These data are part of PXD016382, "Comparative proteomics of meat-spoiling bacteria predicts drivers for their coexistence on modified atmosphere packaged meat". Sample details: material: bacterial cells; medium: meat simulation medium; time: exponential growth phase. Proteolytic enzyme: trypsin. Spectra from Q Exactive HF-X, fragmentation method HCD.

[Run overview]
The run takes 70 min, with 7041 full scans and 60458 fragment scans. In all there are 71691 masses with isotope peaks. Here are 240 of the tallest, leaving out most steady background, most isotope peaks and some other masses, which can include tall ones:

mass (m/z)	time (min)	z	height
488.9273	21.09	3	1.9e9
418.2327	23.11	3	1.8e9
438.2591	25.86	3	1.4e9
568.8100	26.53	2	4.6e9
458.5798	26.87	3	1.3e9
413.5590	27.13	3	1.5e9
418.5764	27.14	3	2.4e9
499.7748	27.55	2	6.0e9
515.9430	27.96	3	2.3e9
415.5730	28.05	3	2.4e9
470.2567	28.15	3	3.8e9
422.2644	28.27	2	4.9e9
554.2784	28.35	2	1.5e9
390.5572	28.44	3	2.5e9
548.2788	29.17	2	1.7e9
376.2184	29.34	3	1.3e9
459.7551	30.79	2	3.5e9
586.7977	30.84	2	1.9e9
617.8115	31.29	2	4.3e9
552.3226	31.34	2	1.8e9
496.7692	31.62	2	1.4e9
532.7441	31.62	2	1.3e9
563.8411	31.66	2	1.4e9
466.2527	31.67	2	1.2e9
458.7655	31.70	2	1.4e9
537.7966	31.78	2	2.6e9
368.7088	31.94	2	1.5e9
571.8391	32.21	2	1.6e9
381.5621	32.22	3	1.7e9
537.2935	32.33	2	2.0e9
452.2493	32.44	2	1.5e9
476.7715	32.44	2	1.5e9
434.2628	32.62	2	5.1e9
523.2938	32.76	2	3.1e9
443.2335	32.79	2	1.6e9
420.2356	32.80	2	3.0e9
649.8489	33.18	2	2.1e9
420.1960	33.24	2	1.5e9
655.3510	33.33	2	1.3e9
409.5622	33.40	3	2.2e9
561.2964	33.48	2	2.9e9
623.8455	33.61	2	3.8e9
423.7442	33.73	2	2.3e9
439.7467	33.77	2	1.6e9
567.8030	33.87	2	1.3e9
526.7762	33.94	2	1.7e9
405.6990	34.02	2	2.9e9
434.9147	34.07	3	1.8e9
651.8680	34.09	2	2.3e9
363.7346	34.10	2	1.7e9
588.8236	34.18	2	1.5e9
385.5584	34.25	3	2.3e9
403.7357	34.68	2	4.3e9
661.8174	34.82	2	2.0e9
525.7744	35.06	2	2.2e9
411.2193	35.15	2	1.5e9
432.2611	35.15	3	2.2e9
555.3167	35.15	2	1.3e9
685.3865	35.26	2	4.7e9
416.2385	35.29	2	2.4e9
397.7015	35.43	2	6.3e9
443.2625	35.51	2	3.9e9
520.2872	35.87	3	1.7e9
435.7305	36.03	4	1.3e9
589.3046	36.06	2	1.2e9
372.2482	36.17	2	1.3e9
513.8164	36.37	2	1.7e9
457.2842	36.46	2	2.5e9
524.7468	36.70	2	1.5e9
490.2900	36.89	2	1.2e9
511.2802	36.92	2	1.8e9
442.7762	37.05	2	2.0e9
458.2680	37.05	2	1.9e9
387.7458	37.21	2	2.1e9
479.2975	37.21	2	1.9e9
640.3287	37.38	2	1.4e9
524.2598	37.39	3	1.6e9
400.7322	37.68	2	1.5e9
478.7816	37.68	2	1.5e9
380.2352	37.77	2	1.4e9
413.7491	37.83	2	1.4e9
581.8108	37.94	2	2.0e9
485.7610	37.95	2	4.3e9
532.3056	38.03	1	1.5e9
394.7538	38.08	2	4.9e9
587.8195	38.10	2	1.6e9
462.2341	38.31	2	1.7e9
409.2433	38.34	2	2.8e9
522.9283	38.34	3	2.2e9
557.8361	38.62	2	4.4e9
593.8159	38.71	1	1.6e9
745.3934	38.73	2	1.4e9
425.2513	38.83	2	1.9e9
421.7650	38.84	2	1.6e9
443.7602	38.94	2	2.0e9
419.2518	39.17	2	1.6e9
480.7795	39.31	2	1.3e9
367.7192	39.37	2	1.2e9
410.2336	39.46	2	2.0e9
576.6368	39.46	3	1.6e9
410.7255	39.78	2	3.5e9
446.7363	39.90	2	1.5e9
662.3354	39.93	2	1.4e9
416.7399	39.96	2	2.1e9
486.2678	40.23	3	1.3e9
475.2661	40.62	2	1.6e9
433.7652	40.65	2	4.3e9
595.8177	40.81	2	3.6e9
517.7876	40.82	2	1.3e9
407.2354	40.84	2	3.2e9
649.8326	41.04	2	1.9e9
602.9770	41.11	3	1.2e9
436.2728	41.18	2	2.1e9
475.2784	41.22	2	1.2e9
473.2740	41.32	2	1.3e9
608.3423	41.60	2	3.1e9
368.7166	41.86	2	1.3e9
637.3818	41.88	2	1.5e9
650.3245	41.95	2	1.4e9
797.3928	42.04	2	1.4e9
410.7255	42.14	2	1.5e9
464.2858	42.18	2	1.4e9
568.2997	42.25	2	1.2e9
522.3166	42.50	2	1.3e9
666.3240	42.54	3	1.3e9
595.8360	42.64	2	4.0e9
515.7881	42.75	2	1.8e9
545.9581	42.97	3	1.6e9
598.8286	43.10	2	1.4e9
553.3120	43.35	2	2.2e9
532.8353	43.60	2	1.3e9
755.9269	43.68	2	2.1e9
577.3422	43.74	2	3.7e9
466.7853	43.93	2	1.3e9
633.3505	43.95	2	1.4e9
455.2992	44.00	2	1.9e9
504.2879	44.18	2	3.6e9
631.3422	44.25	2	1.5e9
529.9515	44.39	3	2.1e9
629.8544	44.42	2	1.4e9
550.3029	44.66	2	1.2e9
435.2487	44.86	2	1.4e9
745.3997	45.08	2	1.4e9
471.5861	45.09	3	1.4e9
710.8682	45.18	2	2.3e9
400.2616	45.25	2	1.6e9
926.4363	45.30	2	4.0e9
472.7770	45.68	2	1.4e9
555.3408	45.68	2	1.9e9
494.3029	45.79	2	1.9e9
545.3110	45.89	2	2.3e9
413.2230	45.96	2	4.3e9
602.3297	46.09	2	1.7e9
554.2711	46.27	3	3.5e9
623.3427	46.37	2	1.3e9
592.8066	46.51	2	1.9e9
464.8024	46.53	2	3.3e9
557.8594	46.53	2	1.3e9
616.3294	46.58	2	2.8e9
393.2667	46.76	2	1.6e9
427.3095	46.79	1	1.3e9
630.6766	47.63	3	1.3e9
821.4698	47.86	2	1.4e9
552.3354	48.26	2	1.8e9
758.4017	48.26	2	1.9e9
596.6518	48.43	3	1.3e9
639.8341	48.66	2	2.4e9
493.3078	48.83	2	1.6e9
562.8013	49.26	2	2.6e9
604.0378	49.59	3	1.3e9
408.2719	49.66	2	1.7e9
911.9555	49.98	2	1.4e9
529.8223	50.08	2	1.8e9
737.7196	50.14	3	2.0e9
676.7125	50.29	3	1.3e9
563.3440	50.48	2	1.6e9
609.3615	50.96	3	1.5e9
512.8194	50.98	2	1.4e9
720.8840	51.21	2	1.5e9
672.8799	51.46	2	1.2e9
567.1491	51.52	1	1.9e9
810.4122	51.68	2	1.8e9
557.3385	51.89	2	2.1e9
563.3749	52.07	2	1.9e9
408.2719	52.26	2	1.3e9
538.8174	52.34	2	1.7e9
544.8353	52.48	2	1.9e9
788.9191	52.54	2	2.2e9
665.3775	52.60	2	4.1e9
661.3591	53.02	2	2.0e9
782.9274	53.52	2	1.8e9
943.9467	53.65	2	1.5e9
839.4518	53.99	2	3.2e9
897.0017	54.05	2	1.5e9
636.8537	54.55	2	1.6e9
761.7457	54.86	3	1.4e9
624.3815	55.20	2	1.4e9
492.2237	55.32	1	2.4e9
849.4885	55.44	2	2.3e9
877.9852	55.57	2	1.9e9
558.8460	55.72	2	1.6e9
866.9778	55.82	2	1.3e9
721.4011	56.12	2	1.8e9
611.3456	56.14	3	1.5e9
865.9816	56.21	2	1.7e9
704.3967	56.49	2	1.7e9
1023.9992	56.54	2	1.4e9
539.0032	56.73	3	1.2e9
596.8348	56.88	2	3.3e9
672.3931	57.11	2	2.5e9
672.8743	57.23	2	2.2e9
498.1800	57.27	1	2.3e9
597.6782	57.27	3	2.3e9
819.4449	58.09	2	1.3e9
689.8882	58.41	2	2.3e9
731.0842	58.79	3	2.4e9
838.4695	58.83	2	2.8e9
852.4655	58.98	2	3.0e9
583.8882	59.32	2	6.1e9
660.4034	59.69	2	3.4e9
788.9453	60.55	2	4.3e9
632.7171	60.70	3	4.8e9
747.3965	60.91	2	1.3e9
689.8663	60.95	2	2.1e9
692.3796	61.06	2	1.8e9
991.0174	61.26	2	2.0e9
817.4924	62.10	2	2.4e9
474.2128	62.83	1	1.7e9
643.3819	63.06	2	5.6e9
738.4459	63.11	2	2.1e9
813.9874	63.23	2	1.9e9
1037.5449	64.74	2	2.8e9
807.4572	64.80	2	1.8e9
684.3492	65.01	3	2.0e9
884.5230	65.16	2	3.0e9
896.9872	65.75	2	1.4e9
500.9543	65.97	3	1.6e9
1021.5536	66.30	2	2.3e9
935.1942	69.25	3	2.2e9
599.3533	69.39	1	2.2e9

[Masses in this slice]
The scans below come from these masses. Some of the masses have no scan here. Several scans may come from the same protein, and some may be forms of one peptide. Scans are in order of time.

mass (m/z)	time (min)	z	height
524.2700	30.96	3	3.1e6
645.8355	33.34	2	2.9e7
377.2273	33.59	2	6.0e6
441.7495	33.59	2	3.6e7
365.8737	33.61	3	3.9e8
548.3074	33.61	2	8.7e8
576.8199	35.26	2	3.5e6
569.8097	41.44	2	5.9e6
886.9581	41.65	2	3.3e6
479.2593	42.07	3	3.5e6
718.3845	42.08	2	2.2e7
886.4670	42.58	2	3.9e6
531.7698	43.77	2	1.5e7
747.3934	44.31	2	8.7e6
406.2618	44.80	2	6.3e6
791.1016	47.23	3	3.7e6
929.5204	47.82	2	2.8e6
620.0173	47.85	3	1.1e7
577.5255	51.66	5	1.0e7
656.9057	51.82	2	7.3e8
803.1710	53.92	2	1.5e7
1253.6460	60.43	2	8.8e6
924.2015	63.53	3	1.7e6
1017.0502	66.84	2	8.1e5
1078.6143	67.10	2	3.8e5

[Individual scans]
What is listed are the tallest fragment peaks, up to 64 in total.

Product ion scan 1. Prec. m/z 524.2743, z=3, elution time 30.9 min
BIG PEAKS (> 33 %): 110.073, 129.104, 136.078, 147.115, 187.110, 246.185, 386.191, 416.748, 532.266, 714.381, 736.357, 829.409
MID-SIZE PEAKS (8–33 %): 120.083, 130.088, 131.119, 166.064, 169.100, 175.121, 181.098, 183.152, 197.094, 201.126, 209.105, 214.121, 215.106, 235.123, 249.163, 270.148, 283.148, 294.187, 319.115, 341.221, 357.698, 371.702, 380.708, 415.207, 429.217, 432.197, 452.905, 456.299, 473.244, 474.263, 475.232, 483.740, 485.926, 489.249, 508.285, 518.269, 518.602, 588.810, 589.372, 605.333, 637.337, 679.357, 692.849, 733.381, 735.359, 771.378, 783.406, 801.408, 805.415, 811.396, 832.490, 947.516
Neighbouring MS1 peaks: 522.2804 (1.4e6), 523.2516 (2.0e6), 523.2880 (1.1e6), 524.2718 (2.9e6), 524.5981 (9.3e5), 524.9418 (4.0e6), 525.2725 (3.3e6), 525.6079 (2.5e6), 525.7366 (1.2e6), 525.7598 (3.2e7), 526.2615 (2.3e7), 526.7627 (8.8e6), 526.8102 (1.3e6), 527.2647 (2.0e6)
Annotation: [(147.115, "y(1)"), (341.221, "y(3)"), (249.163, "y(4) 2+"), (714.381, "y(6)"), (357.698, "y(6) 2+"), (811.396, "y(7)"), (452.905, "y(12) 3+"), (485.926, "y(13) 3+"), (215.106, "b(2)"), (380.708, "b(7) 2+"), (429.217, "b(8) 2+"), (129.104, "y(1)-H2O"), (130.088, "y(1)-NH3"), (197.094, "b(2)-H2O"), (508.285, "b(5)-H2O"), (605.333, "b(6)-H2O"), (371.702, "b(7)-H2O 2+"), (187.110, "a(2)"), (518.269, "p-H2O 3+"), (110.073, "imm H"), (518.602, "p-H2O 3+ M+1")]
Ranked matches: {"DVTPIPHN[Ammonia-loss]GC[Carbamidomethyl]RPPK": "toss-up, 40%"}

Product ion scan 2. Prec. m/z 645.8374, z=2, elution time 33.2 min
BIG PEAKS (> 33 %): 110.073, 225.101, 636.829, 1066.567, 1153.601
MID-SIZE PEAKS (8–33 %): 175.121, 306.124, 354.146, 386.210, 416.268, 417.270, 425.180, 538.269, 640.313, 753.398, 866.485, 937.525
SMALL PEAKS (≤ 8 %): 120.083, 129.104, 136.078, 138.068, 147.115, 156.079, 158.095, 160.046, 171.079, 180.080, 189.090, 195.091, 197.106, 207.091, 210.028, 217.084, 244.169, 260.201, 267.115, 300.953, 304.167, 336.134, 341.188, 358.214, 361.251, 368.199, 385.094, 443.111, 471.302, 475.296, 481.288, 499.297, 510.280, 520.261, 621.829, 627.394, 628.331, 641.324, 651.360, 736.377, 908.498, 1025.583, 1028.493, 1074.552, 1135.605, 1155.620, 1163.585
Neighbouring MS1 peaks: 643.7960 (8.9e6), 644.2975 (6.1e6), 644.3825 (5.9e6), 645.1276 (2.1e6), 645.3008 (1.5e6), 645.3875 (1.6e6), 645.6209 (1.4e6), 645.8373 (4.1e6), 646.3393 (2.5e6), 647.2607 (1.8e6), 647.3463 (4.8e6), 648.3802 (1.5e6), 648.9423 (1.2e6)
Annotation: [(175.121, "y(1)"), (640.313, "y(5)"), (753.398, "y(6)"), (866.485, "y(7)"), (937.525, "y(8)"), (1066.567, "y(9)"), (1153.601, "y(10)"), (225.101, "b(2)"), (354.146, "b(3)"), (425.180, "b(4)"), (538.269, "b(5)"), (651.360, "b(6)"), (158.095, "y(1)-NH3"), (736.377, "y(6)-NH3"), (368.199, "y(6)-H2O 2+"), (207.091, "b(2)-H2O"), (336.134, "b(3)-H2O"), (520.261, "b(5)-H2O"), (197.106, "a(2)"), (636.829, "p-H2O 2+"), (189.090, "internal SE-CO"), (217.084, "internal SE"), (110.073, "imm H"), (136.078, "imm Y")]
Ranked matches: {"HSEAILTNSYR": "near certain, 99%"}

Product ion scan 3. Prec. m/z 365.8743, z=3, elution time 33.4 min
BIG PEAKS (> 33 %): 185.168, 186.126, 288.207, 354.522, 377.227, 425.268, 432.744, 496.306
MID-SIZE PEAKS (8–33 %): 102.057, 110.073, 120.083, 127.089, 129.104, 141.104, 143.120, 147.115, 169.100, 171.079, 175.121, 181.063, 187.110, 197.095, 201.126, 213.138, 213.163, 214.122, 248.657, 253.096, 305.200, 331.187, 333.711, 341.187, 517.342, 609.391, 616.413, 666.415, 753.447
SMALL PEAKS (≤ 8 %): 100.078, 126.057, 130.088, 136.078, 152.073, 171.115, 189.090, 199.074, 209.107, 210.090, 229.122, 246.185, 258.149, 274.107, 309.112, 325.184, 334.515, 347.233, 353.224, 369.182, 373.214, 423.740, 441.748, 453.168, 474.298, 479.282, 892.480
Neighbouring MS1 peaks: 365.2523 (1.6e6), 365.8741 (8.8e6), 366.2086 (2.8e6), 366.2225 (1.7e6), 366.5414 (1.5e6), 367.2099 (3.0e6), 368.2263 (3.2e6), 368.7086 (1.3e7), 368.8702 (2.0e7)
Annotation: [(175.121, "y(1)"), (288.207, "y(2)"), (425.268, "y(3)"), (213.138, "y(3) 2+"), (496.306, "y(4)"), (248.657, "y(4) 2+"), (609.391, "y(5)"), (305.200, "y(5) 2+"), (666.415, "y(6)"), (333.711, "y(6) 2+"), (753.447, "y(7)"), (377.227, "y(7) 2+"), (441.748, "y(8) 2+"), (214.122, "b(2)"), (479.282, "y(4)-NH3"), (432.744, "y(8)-H2O 2+"), (197.095, "b(2)-NH3"), (186.126, "a(2)"), (143.120, "internal GI-CO"), (171.115, "internal GI"), (201.126, "internal VE-CO"), (209.107, "internal AH"), (229.122, "internal VE"), (258.149, "internal SGI"), (274.107, "internal ESG"), (102.057, "imm E"), (110.073, "imm H")]
Ranked matches: {"NVESGIAHIR": "near certain, 99%"}

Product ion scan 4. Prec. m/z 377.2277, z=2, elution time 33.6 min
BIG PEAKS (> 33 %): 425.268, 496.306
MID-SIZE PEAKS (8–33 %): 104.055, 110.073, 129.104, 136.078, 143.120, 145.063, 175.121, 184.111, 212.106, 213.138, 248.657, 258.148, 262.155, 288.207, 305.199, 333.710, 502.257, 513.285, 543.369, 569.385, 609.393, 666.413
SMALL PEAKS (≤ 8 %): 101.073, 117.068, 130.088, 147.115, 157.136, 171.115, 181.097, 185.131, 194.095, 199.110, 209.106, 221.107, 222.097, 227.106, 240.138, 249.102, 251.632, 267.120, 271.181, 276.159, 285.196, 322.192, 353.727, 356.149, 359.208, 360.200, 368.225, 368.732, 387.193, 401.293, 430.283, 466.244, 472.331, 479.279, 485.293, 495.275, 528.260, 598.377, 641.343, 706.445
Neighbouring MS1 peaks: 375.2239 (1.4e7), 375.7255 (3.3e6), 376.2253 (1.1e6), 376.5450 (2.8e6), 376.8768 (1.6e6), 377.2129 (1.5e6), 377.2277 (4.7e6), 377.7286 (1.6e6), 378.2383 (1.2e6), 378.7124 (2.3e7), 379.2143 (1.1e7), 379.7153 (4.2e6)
Against scan 3, the neutral mass is about 342.16 Da lighter. The two peak together, so the shorter may have broken off the longer in the ion source. The peaks in common include that scan's y(2), y(3), y(4), y(4) 2+, y(5), y(5) 2+, y(6) and y(6) 2+.
Annotation: [(175.121, "y(1)"), (288.207, "y(2)"), (425.268, "y(3)"), (496.306, "y(4)"), (248.657, "y(4) 2+"), (609.393, "y(5)"), (305.199, "y(5) 2+"), (666.413, "y(6)"), (333.710, "y(6) 2+"), (145.063, "b(2)"), (258.148, "b(3)"), (466.244, "b(5)"), (271.181, "y(2)-NH3"), (479.279, "y(4)-NH3"), (240.138, "b(3)-H2O"), (117.068, "a(2)"), (368.225, "p-H2O 2+"), (143.120, "internal GI-CO"), (157.136, "internal IA-CO"), (171.115, "internal GI"), (185.131, "internal IA"), (209.106, "internal AH"), (322.192, "internal IAH"), (110.073, "imm H")]
Ranked matches: {"SGIAHIR": "near certain, 99%"}

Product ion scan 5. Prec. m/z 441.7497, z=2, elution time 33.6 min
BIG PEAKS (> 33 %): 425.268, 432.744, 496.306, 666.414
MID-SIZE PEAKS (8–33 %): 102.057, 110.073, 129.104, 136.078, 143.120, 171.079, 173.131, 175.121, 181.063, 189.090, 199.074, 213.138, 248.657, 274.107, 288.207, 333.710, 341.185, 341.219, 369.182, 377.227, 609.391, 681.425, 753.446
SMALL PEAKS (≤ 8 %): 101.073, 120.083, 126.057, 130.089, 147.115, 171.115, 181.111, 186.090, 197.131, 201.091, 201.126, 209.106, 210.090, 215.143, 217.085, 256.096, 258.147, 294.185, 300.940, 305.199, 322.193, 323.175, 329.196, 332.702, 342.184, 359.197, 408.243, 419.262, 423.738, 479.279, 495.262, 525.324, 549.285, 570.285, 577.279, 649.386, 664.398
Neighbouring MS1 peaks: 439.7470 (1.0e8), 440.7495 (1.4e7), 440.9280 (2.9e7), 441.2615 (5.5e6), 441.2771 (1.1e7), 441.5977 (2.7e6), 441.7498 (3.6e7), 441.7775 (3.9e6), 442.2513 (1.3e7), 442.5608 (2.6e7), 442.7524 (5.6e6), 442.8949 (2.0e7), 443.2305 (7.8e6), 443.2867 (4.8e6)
Relative to scan 4, this peptide measures about 129.04 Da heavier. The two peak together, so the shorter may have broken off the longer in the ion source. The peaks in common include scan 4's y(2), y(3), y(4), y(4) 2+, y(5), y(5) 2+, y(6) and y(6) 2+. Moved by the same mass: scan 4's b(2) to 274.107 (b(3) here).
Annotation: [(175.121, "y(1)"), (288.207, "y(2)"), (425.268, "y(3)"), (496.306, "y(4)"), (248.657, "y(4) 2+"), (609.391, "y(5)"), (305.199, "y(5) 2+"), (666.414, "y(6)"), (333.710, "y(6) 2+"), (753.446, "y(7)"), (377.227, "y(7) 2+"), (217.085, "b(2)"), (274.107, "b(3)"), (408.243, "y(3)-NH3"), (479.279, "y(4)-NH3"), (649.386, "y(6)-NH3"), (199.074, "b(2)-H2O"), (256.096, "b(3)-H2O"), (369.182, "b(4)-H2O"), (577.279, "b(6)-H2O"), (102.057, "a(1)"), (189.090, "a(2)"), (432.744, "p-H2O 2+"), (143.120, "internal GI-CO"), (171.115, "internal GI"), (181.111, "internal AH-CO"), (209.106, "internal AH"), (258.147, "internal SGI"), (322.193, "internal IAH"), (110.073, "imm H")]
Ranked matches: {"ESGIAHIR": "near certain, 99%"}

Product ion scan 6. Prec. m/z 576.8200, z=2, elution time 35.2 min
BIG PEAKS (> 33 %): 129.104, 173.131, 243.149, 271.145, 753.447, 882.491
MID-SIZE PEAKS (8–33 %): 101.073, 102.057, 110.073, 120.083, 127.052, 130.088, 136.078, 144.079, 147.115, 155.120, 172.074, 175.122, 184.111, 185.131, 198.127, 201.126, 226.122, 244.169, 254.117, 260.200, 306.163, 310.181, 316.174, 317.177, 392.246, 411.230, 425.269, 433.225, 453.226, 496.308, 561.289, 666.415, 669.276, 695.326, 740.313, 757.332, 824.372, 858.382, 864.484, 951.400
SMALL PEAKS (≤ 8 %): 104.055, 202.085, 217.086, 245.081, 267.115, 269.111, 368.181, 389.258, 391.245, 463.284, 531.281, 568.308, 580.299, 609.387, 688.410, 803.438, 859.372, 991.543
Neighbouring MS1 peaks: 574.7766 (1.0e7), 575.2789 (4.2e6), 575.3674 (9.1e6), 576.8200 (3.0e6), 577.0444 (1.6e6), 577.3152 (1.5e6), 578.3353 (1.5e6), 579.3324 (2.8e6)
Compared with scan 3, the neutral mass is about 57.02 Da heavier. The peaks in common include that scan's y(1), y(3), y(4), y(5), y(6) and y(7). Shifted by that mass: scan 3's b(2) to 271.145.
Annotation: [(175.122, "y(1)"), (425.269, "y(3)"), (496.308, "y(4)"), (609.387, "y(5)"), (666.415, "y(6)"), (753.447, "y(7)"), (882.491, "y(8)"), (172.074, "b(1)"), (271.145, "b(2)"), (864.484, "y(8)-H2O"), (254.117, "b(2)-NH3"), (144.079, "a(1)"), (243.149, "a(2)"), (568.308, "p-NH3 2+"), (185.131, "internal IA"), (217.086, "internal ES"), (102.057, "imm E"), (110.073, "imm H")]
Ranked matches: {"[Carbamidomethyl]-NVESGIAHIR": "likely, 75%"}

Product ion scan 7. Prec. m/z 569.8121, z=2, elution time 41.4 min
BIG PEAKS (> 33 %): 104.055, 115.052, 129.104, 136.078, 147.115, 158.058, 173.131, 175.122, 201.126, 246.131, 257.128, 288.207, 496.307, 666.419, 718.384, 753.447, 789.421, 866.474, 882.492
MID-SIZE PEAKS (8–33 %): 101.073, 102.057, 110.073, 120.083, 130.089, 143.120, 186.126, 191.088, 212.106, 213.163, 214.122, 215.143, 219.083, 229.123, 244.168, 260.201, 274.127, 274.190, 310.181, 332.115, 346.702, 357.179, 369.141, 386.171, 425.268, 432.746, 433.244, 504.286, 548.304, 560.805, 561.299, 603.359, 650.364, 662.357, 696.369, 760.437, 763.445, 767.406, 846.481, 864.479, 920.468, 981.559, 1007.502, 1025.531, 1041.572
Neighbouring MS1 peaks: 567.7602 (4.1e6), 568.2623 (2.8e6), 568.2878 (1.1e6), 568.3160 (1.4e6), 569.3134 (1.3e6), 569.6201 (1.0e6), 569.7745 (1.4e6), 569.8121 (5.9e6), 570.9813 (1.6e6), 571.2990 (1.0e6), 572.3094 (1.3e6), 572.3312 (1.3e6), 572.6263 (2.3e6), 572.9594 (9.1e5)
Relative to scan 3, the neutral mass is about 43.01 Da heavier. The peaks in common include that scan's y(1), y(2), y(3), y(4), y(6) and y(7). Moved by the same mass: that scan's b(2) to 257.128.
Annotation: [(175.122, "y(1)"), (288.207, "y(2)"), (425.268, "y(3)"), (496.307, "y(4)"), (666.419, "y(6)"), (753.447, "y(7)"), (882.492, "y(8)"), (981.559, "y(9)"), (158.058, "b(1)"), (257.128, "b(2)"), (386.171, "b(3)"), (864.479, "y(8)-H2O"), (432.746, "y(8)-H2O 2+"), (560.805, "p-H2O 2+"), (561.299, "p-NH3 2+"), (102.057, "imm E"), (110.073, "imm H"), (433.244, "y(8)-H2O 2+ M+1")]
Ranked matches: {"[Carbamyl]-NVESGIAHIR": "very likely, 90%"}

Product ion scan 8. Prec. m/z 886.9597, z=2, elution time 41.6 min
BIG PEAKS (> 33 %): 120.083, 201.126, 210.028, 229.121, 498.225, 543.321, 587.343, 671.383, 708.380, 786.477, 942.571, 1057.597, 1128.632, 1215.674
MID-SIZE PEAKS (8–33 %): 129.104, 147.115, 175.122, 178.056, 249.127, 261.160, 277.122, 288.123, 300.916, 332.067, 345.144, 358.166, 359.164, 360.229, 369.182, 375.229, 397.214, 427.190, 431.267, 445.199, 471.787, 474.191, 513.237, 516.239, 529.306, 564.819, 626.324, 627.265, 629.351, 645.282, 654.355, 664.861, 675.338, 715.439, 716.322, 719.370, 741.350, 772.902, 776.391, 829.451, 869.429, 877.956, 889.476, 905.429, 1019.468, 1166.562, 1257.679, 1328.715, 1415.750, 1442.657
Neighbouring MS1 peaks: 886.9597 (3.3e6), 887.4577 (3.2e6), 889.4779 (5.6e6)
Annotation: [(175.122, "y(1)"), (587.343, "y(5)"), (715.439, "y(6)"), (786.477, "y(7)"), (942.571, "y(9)"), (471.787, "y(9) 2+"), (1057.597, "y(10)"), (529.306, "y(10) 2+"), (1128.632, "y(11)"), (564.819, "y(11) 2+"), (1257.679, "y(12)"), (1328.715, "y(13)"), (664.861, "y(13) 2+"), (1415.750, "y(14)"), (708.380, "y(14) 2+"), (772.902, "y(15) 2+"), (829.451, "y(16) 2+"), (229.121, "b(2)"), (358.166, "b(3)"), (445.199, "b(4)"), (516.239, "b(5)"), (645.282, "b(6)"), (716.322, "b(7)"), (427.190, "b(4)-H2O"), (498.225, "b(5)-H2O"), (627.265, "b(6)-H2O"), (201.126, "a(2)"), (877.956, "p-H2O 2+"), (288.123, "internal ESA"), (359.164, "internal SAEA")]
Ranked matches: {"DLESAEAN[Deamidated]GVAKPMLAR": "near certain, 99%"}

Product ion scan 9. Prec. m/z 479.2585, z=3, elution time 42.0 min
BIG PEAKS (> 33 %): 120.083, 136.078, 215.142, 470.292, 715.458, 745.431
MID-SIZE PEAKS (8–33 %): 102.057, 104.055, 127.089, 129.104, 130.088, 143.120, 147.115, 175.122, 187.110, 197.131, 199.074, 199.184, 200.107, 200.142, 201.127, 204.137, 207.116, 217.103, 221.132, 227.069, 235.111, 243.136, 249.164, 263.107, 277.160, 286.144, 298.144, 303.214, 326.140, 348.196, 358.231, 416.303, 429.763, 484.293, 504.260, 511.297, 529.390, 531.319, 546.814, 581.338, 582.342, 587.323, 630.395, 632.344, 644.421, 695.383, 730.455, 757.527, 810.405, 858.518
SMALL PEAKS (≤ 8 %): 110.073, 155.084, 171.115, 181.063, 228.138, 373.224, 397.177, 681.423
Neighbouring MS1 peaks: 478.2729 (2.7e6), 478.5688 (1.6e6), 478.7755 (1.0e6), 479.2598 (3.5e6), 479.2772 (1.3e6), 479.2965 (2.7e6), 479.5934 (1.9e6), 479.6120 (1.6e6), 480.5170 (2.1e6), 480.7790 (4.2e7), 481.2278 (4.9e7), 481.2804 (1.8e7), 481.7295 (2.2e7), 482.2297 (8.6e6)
Annotation: [(147.115, "y(1)"), (632.344, "y(5)"), (745.431, "y(6)"), (373.224, "y(6) 2+"), (858.518, "y(7)"), (429.763, "y(7) 2+"), (511.297, "y(8) 2+"), (546.814, "y(9) 2+"), (129.104, "y(1)-H2O"), (130.088, "y(1)-NH3"), (227.069, "b(2)-H2O"), (326.140, "b(3)-H2O"), (397.177, "b(4)-H2O"), (102.057, "a(1)"), (286.144, "internal DVA"), (348.196, "internal AYL"), (136.078, "imm Y")]
Ranked matches: {"EDVAYLLNENKK": "near certain, 99%"}

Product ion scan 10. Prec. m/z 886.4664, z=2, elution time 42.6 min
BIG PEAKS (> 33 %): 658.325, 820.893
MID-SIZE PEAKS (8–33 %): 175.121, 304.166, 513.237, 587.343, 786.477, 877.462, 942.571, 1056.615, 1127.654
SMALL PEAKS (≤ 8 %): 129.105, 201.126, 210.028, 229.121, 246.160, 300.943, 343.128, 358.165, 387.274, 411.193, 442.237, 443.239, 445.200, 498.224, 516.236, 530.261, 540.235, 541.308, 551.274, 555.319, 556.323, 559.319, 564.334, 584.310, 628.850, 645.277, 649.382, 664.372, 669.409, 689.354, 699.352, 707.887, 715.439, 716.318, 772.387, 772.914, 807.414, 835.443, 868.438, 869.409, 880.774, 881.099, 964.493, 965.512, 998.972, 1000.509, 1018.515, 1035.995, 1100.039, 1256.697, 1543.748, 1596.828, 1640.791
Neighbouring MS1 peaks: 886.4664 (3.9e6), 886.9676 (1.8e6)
Relative to scan 8, this peptide measures about 0.99 Da lighter. Shared peaks include scan 8's b(5), b(6), b(7), y(1), y(5), y(6), y(7) and y(9). Moved by the same mass, divided by the ion's charge: that scan's y(10) to 1056.615, y(11) to 1127.654, y(11) 2+ to 564.334, y(12) to 1256.697, y(13) 2+ to 664.372.
Annotation: [(175.121, "y(1)"), (246.160, "y(2)"), (587.343, "y(5)"), (715.439, "y(6)"), (786.477, "y(7)"), (942.571, "y(9)"), (1056.615, "y(10)"), (1127.654, "y(11)"), (564.334, "y(11) 2+"), (1256.697, "y(12)"), (628.850, "y(12) 2+"), (664.372, "y(13) 2+"), (707.887, "y(14) 2+"), (229.121, "b(2)"), (358.165, "b(3)"), (445.200, "b(4)"), (516.236, "b(5)"), (645.277, "b(6)"), (716.318, "b(7)"), (498.224, "b(5)-H2O"), (201.126, "a(2)"), (877.462, "p-H2O 2+")]
Ranked matches: {"DLESAEANGVAKPMLAR": "near certain, 99%"}
Probably mixed in: GSESVKTETVPPTDEHEADFDIVR (3+), giving y(3) 387.274, b(7) 689.354, y(7) 835.443, y(8) 964.493, b(10) 1018.515

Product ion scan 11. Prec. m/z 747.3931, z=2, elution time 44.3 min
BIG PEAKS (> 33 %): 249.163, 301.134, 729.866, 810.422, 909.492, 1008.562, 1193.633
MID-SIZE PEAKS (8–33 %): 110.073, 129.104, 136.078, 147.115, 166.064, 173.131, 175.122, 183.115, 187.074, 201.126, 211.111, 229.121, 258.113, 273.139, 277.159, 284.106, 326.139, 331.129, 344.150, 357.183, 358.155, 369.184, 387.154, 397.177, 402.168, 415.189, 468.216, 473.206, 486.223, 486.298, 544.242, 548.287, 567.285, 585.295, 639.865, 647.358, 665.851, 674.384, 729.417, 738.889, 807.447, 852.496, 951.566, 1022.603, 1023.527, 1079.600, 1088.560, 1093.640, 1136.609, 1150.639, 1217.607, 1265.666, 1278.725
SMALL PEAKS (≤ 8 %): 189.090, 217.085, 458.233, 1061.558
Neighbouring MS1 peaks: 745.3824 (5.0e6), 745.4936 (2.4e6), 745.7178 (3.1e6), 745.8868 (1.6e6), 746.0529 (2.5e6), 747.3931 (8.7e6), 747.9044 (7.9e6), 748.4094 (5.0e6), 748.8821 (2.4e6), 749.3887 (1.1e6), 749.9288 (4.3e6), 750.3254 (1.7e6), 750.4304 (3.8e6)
Annotation: [(175.122, "y(1)"), (548.287, "y(5)"), (647.358, "y(6)"), (810.422, "y(7)"), (909.492, "y(8)"), (1008.562, "y(9)"), (1079.600, "y(10)"), (1150.639, "y(11)"), (1265.666, "y(12)"), (229.121, "b(2)"), (344.150, "b(3)"), (415.189, "b(4)"), (486.223, "b(5)"), (585.295, "b(6)"), (211.111, "b(2)-H2O"), (326.139, "b(3)-H2O"), (397.177, "b(4)-H2O"), (468.216, "b(5)-H2O"), (567.285, "b(6)-H2O"), (201.126, "a(2)"), (458.233, "a(5)"), (187.074, "internal DA"), (189.090, "internal ST"), (258.113, "internal DAA"), (357.183, "internal VDAA"), (136.078, "imm Y")]
Ranked matches: {"EVDAAVVYVNASTR": "near certain, 99%"}
Probably mixed in: DTGGAAAVESLTFKK (2+), giving y(1) 147.115, b(2) 217.085, b(4) 331.129, b(5) 402.168, b(6) 473.206, b(7) 544.242, y(7) 852.496, y(8) 951.566, y(9) 1022.603, y(10) 1093.640, y(13) 1278.725

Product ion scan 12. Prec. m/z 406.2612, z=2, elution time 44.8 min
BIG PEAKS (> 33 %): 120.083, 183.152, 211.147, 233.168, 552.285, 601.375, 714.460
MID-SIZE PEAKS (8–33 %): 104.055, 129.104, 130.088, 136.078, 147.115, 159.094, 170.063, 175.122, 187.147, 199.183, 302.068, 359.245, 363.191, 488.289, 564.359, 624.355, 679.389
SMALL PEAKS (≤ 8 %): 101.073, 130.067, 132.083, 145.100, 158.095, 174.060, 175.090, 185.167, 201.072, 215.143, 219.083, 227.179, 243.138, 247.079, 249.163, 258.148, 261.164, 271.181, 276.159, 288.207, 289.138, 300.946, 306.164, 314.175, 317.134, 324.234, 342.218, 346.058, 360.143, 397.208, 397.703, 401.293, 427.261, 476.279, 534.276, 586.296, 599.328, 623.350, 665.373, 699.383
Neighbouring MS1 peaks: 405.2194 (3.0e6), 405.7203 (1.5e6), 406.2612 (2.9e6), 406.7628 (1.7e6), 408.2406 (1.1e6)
Annotation: [(175.122, "y(1)"), (288.207, "y(2)"), (359.245, "y(3)"), (488.289, "y(4)"), (601.375, "y(5)"), (714.460, "y(6)"), (211.147, "b(2)"), (324.234, "b(3)"), (158.095, "y(1)-NH3"), (271.181, "y(2)-NH3"), (342.218, "y(3)-NH3"), (183.152, "a(2)"), (199.183, "internal LL-CO"), (215.143, "internal LE-CO"), (227.179, "internal LL"), (243.138, "internal LE"), (314.175, "internal LEA"), (427.261, "internal LLEA")]
Ranked matches: {"PLLEAIR": "near certain, 99%"}

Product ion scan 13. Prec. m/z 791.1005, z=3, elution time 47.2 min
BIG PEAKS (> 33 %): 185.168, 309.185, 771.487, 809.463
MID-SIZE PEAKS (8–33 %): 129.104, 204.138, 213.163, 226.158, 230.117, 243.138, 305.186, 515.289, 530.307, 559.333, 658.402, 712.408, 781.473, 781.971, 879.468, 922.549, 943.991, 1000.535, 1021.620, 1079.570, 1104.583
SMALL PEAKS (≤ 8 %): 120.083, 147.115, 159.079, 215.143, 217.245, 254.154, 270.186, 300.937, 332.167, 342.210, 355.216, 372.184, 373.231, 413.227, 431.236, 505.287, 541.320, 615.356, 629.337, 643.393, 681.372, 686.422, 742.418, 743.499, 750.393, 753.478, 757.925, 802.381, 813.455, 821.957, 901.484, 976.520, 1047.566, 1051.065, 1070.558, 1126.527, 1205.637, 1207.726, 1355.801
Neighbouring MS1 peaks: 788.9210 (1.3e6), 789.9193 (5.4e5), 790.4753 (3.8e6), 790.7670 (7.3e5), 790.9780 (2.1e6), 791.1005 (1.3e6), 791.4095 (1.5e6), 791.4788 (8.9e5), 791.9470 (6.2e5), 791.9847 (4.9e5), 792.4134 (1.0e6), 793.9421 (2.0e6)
Annotation: [(147.115, "y(1)"), (615.356, "y(11) 2+"), (757.925, "y(14) 2+"), (821.957, "y(15) 2+"), (879.468, "y(16) 2+"), (943.991, "y(17) 2+"), (1000.535, "y(18) 2+"), (1051.065, "y(19) 2+"), (1079.570, "y(20) 2+"), (213.163, "b(2)"), (270.186, "b(3)"), (129.104, "y(1)-H2O"), (1070.558, "y(20)-H2O 2+"), (185.168, "a(2)"), (342.210, "internal VEI")]
Ranked matches: {"LVGTLEDQGVEIRGDETVQAIK via the M+1 peak": "very likely, 90%"}

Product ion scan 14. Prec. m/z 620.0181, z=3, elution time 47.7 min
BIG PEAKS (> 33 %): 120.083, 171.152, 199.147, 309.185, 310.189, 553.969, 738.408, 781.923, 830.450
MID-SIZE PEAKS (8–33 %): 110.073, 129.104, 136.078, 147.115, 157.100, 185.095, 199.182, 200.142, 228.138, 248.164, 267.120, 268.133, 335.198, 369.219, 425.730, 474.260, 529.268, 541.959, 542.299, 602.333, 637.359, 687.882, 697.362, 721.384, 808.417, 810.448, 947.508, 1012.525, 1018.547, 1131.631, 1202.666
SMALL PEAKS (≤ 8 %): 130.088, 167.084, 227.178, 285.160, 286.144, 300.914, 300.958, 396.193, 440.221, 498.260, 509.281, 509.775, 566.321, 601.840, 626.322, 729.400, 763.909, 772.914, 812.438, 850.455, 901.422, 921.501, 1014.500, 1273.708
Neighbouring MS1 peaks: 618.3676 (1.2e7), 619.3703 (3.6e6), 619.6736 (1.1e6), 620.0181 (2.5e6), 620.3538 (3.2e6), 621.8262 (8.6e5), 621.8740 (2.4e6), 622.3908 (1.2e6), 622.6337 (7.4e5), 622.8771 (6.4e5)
Annotation: [(147.115, "y(1)"), (248.164, "y(2)"), (335.198, "y(3)"), (498.260, "y(4)"), (626.322, "y(5)"), (697.362, "y(6)"), (810.448, "y(7)"), (947.508, "y(8)"), (474.260, "y(8) 2+"), (1018.547, "y(9)"), (509.775, "y(9) 2+"), (1131.631, "y(10)"), (566.321, "y(10) 2+"), (1202.666, "y(11)"), (601.840, "y(11) 2+"), (1273.708, "y(12)"), (637.359, "y(12) 2+"), (687.882, "y(13) 2+"), (738.408, "y(14) 2+"), (781.923, "y(15) 2+"), (830.450, "y(16) 2+"), (553.969, "y(16) 3+"), (199.147, "b(2)"), (129.104, "y(1)-H2O"), (130.088, "y(1)-NH3"), (729.400, "y(14)-H2O 2+"), (772.914, "y(15)-H2O 2+"), (171.152, "a(2)"), (157.100, "internal PS-CO"), (167.084, "internal PS-H2O"), (185.095, "internal PS"), (268.133, "internal PST-H2O"), (286.144, "internal PST"), (529.268, "internal PSTTAA"), (110.073, "imm H"), (136.078, "imm Y")]
Ranked matches: {"VVPSTTAAIAHIAQYSTK": "near certain, 99%"}

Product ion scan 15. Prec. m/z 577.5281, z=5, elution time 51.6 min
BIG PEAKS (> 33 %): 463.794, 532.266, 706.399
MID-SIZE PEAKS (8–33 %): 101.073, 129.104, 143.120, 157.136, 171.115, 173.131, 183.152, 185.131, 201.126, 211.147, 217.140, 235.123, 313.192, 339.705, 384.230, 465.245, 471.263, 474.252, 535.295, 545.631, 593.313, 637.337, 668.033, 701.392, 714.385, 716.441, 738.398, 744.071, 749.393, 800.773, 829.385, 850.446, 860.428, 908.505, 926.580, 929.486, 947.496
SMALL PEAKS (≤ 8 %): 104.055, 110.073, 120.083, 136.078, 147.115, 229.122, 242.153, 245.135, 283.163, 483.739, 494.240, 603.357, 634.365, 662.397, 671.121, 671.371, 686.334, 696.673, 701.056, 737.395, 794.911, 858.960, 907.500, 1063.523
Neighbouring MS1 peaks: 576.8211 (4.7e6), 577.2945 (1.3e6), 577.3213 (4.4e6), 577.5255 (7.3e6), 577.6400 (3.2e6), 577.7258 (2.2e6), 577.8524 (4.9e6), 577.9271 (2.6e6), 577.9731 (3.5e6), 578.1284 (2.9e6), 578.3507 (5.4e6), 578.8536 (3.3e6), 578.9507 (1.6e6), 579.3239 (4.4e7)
Annotation: [(147.115, "y(1)"), (171.115, "y(3) 2+"), (714.385, "y(6)"), (483.739, "y(8) 2+"), (1063.523, "y(9)"), (532.266, "y(9) 2+"), (637.337, "y(11) 2+"), (737.395, "y(13) 2+"), (794.911, "y(14) 2+"), (858.960, "y(15) 2+"), (668.033, "y(18) 3+"), (701.056, "y(19) 3+"), (744.071, "y(20) 3+"), (800.773, "y(22) 3+"), (185.131, "b(2)"), (313.192, "b(3)"), (384.230, "b(4)"), (129.104, "y(1)-H2O"), (850.446, "y(15)-NH3 2+"), (157.136, "a(2)"), (101.073, "imm Q"), (110.073, "imm H"), (701.392, "y(19) 3+ M+1")]
Ranked matches: {"ALQAVGLEVTAIKDVTPIPHN[Deamidated]GC[Carbamidomethyl]RPPK via the M+1 peak": "toss-up, 60%"}

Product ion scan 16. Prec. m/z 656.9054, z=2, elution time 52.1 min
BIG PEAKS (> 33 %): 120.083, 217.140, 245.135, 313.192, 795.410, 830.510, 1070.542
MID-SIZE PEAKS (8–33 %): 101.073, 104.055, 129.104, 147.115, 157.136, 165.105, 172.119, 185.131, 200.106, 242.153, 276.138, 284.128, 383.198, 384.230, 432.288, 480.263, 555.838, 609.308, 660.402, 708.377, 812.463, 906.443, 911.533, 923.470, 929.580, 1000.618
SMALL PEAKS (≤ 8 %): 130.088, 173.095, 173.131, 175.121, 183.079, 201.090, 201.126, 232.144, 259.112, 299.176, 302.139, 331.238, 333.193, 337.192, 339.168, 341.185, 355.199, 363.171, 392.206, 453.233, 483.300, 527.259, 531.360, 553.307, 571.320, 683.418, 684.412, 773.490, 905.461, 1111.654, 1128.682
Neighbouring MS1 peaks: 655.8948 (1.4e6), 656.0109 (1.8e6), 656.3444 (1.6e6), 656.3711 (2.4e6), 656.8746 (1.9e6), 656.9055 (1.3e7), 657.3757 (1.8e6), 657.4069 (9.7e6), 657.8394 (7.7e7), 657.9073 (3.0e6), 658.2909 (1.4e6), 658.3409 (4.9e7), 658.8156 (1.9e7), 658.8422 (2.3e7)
Annotation: [(147.115, "y(1)"), (331.238, "y(3)"), (432.288, "y(4)"), (531.360, "y(5)"), (660.402, "y(6)"), (773.490, "y(7)"), (830.510, "y(8)"), (929.580, "y(9)"), (1000.618, "y(10)"), (1128.682, "y(11)"), (185.131, "b(2)"), (313.192, "b(3)"), (384.230, "b(4)"), (483.300, "b(5)"), (129.104, "y(1)-H2O"), (130.088, "y(1)-NH3"), (1111.654, "y(11)-NH3"), (555.838, "y(11)-H2O 2+"), (157.136, "a(2)"), (299.176, "internal QAV"), (101.073, "imm Q")]
Ranked matches: {"ALQAVGLEVTAIK": "near certain, 99%"}
Probably mixed in: MIFQSVEFTGR (2+), giving y(1) 175.121, y(2) 232.144, b(2) 245.135, y(3) 333.193, b(3) 392.206, y(4) 480.263, y(5) 609.308, y(6) 708.377, y(7) 795.410, y(8) 923.470, y(9) 1070.542

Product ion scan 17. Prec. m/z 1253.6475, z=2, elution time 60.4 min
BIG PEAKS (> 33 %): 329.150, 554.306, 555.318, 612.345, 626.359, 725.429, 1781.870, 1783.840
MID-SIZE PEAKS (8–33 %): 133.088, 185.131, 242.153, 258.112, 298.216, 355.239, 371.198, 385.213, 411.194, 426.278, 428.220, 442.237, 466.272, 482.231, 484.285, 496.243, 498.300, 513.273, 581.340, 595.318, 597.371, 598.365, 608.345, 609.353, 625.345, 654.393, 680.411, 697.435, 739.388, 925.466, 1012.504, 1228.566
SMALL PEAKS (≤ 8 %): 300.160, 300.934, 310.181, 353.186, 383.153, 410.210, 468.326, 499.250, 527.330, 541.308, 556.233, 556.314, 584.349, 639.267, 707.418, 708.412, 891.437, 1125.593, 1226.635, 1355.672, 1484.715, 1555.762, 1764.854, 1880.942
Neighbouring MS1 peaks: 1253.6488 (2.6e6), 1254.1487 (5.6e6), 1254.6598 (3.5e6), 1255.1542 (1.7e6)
Annotation: [(310.181, "y(2)"), (554.306, "y(4)"), (625.345, "y(5)"), (739.388, "y(6)"), (925.466, "y(7)"), (1012.504, "y(8)"), (1125.593, "y(9)"), (1226.635, "y(10)"), (1355.672, "y(11)"), (1484.715, "y(12)"), (1555.762, "y(13)"), (1781.870, "y(15)"), (891.437, "y(15) 2+"), (1880.942, "y(16)"), (185.131, "b(2)"), (298.216, "b(3)"), (426.278, "b(4)"), (555.318, "b(5)"), (626.359, "b(6)"), (725.429, "b(7)"), (1764.854, "y(15)-NH3"), (608.345, "b(6)-H2O"), (707.418, "b(7)-H2O"), (708.412, "b(7)-NH3"), (527.330, "a(5)"), (598.365, "a(6)"), (697.435, "a(7)"), (242.153, "internal IQ"), (258.112, "internal QE"), (300.160, "internal EAV"), (329.150, "internal QEA"), (353.186, "internal IQE-H2O"), (355.239, "internal LIQ"), (371.198, "internal IQE"), (428.220, "internal QEAV"), (442.237, "internal IQEA"), (484.285, "internal LIQE"), (556.233, "internal PEAEE")]
Ranked matches: {"ALIQEAVPEAEETISWNAPFYK": "near certain, 99%"}

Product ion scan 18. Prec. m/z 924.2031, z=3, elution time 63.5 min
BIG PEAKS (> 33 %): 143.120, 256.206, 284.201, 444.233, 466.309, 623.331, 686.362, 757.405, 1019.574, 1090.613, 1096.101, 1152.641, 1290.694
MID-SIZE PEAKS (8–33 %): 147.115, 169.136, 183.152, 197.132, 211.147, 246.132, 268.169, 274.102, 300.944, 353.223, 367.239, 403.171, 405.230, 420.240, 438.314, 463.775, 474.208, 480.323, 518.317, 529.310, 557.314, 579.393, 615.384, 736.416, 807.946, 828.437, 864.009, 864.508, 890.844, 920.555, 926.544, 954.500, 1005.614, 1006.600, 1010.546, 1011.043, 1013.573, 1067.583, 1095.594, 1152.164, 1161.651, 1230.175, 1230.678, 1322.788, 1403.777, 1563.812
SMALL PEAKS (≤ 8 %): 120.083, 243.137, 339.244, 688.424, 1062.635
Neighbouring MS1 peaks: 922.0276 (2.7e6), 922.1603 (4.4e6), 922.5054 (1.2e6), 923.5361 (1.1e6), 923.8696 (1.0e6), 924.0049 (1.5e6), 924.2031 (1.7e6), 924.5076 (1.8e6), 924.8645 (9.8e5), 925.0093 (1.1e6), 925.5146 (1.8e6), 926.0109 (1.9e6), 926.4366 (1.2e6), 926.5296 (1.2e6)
Annotation: [(147.115, "y(1)"), (954.500, "y(17) 2+"), (1011.043, "y(18) 2+"), (1067.583, "y(19) 2+"), (1152.641, "y(21) 2+"), (1230.678, "y(23) 2+"), (197.132, "b(2)"), (367.239, "b(4)"), (466.309, "b(5)"), (579.393, "b(6)"), (169.136, "a(2)"), (339.244, "a(4)"), (438.314, "a(5)")]
Ranked matches: {"VPLGVIGIIYESRPN[Deamidated]VTVDAAALC[Carbamidomethyl]LK via the M+1 peak": "likely, 80%", "VPLGVIGIIYESRPNVTVDAAALC[Carbamidomethyl]LK via the M+2 peak": "long shot, 10%"}
A deamidated peptide is hard to tell from a heavier isotope of the unmodified one.

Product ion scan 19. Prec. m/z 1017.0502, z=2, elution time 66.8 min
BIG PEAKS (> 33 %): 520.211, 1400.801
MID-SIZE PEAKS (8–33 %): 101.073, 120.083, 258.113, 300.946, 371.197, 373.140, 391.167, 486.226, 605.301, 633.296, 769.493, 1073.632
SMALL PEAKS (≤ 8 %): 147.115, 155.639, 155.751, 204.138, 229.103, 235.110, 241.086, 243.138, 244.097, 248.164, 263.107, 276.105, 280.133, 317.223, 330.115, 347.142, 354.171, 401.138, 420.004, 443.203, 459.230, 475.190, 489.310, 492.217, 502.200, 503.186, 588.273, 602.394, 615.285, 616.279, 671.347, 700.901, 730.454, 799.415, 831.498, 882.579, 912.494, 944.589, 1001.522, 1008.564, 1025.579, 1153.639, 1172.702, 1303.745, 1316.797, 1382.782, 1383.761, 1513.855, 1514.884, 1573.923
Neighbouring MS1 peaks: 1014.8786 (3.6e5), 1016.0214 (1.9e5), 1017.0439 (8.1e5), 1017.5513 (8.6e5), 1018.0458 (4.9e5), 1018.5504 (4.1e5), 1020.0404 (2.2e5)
Annotation: [(147.115, "y(1)"), (248.164, "y(2)"), (489.310, "y(4)"), (602.394, "y(5)"), (730.454, "y(6)"), (831.498, "y(7)"), (944.589, "y(8)"), (1073.632, "y(9)"), (1172.702, "y(10)"), (1303.745, "y(11)"), (1400.801, "y(12)"), (700.901, "y(12) 2+"), (263.107, "b(2)"), (391.167, "b(3)"), (520.211, "b(4)"), (633.296, "b(5)"), (1382.782, "y(12)-H2O"), (1383.761, "y(12)-NH3"), (502.200, "b(4)-H2O"), (503.186, "b(4)-NH3"), (615.285, "b(5)-H2O"), (235.110, "a(2)"), (492.217, "a(4)"), (605.301, "a(5)"), (229.103, "internal PM"), (243.138, "internal EI"), (244.097, "internal DQ"), (258.113, "internal QE"), (371.197, "internal QEI"), (373.140, "internal DQE"), (486.226, "internal DQEI"), (671.347, "internal PMVELT"), (101.073, "imm Q"), (120.083, "imm F")]
Ranked matches: {"FDQEIPMVELTQILQTK": "near certain, 99%"}

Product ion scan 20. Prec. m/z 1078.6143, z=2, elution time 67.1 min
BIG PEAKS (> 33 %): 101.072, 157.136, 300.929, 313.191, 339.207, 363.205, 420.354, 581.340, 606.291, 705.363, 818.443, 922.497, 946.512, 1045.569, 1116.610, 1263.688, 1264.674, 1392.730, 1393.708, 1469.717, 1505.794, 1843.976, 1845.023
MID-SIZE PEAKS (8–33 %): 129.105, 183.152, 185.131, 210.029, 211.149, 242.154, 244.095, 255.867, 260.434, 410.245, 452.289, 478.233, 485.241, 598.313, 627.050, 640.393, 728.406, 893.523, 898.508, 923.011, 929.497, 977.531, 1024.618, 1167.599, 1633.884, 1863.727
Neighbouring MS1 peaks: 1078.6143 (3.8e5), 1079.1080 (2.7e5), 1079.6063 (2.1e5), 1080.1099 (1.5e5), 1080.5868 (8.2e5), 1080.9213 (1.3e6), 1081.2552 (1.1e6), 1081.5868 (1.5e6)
Annotation: [(363.205, "y(3)"), (478.233, "y(4)"), (606.291, "y(5)"), (705.363, "y(6)"), (818.443, "y(7)"), (946.512, "y(8)"), (1045.569, "y(9)"), (1116.610, "y(10)"), (1263.688, "y(11)"), (1392.730, "y(12)"), (1505.794, "y(13)"), (1633.884, "y(14)"), (922.497, "y(16) 2+"), (185.131, "b(2)"), (313.191, "b(3)"), (410.245, "b(4)"), (893.523, "b(8)"), (929.497, "y(8)-NH3"), (977.531, "y(17)-H2O 2+"), (157.136, "a(2)"), (183.152, "internal PL-CO"), (211.149, "internal PL"), (242.154, "internal LQ"), (244.095, "internal QD"), (339.207, "internal LQP"), (452.289, "internal LQPL"), (581.340, "internal PLQLE"), (728.406, "internal PLQLEF"), (101.072, "imm Q")]
Ranked matches: {"ALQPLQLEFAVQLVQDTSR": "very likely, 90%"}

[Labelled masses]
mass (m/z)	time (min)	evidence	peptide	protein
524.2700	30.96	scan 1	DVTPIPHN[Ammonia-loss]GC[Carbamidomethyl]RPPK (only a guess)	rpsK, if the peptide is right
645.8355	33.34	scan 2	HSEAILTNSYR	proA
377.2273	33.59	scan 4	SGIAHIR	rpsK
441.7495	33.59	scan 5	ESGIAHIR	rpsK
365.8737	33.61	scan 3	NVESGIAHIR	rpsK
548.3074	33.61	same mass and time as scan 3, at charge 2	NVESGIAHIR	rpsK
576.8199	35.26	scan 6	[Carbamidomethyl]-NVESGIAHIR (uncertain)	rpsK, if the peptide is right
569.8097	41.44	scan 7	[Carbamyl]-NVESGIAHIR	rpsK
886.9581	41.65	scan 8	DLESAEAN[Deamidated]GVAKPMLAR	proA
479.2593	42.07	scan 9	EDVAYLLNENKK	proA
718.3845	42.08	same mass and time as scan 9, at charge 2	EDVAYLLNENKK	proA
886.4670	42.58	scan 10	DLESAEANGVAKPMLAR	proA
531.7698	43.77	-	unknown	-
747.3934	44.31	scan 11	EVDAAVVYVNASTR	proA
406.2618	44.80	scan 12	PLLEAIR	YdhG-like domain-containing protein (A0A291BZT9)
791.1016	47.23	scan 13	LVGTLEDQGVEIRGDETVQAIK via the M+1 peak	proA
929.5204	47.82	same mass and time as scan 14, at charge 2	VVPSTTAAIAHIAQYSTK	proA
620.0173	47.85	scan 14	VVPSTTAAIAHIAQYSTK	proA
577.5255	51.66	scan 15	ALQAVGLEVTAIKDVTPIPHN[Deamidated]GC[Carbamidomethyl]RPPK via the M+1 peak (uncertain)	rpsK, if the peptide is right
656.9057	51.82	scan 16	ALQAVGLEVTAIK	rpsK
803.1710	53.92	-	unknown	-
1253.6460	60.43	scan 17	ALIQEAVPEAEETISWNAPFYK	YdhG-like domain-containing protein (A0A291BZT9)
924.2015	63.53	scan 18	VPLGVIGIIYESRPN[Deamidated]VTVDAAALC[Carbamidomethyl]LK via the M+1 peak (uncertain)	proA
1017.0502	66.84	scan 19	FDQEIPMVELTQILQTK	YdhG-like domain-containing protein (A0A291BZT9)
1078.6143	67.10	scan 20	ALQPLQLEFAVQLVQDTSR	proA

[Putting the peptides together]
- Scans 2, 8, 9, 10, 11, 13, 14, 18 and 20: 8 peptides of Gamma-glutamyl phosphate reductase (proA, A0A2X0QBY5). These scans cover residues 40-68, 113-138, 165-183, 275-296, 320-348 and 356-369 of its 415 residues.
- Scans 3, 4, 5, 7 and 16: 4 peptides of Small ribosomal subunit protein uS11 (rpsK, A0A1D2KGU2). These scans cover residues 15-24 and 99-111 of its 129 residues. Scans 1, 6 and 15 may belong here too.
- Scans 12, 17 and 19: 3 peptides of YdhG-like domain-containing protein (CNY62_10255, A0A291BZT9). These scans cover residues 25-53 and 101-117 of its 129 residues.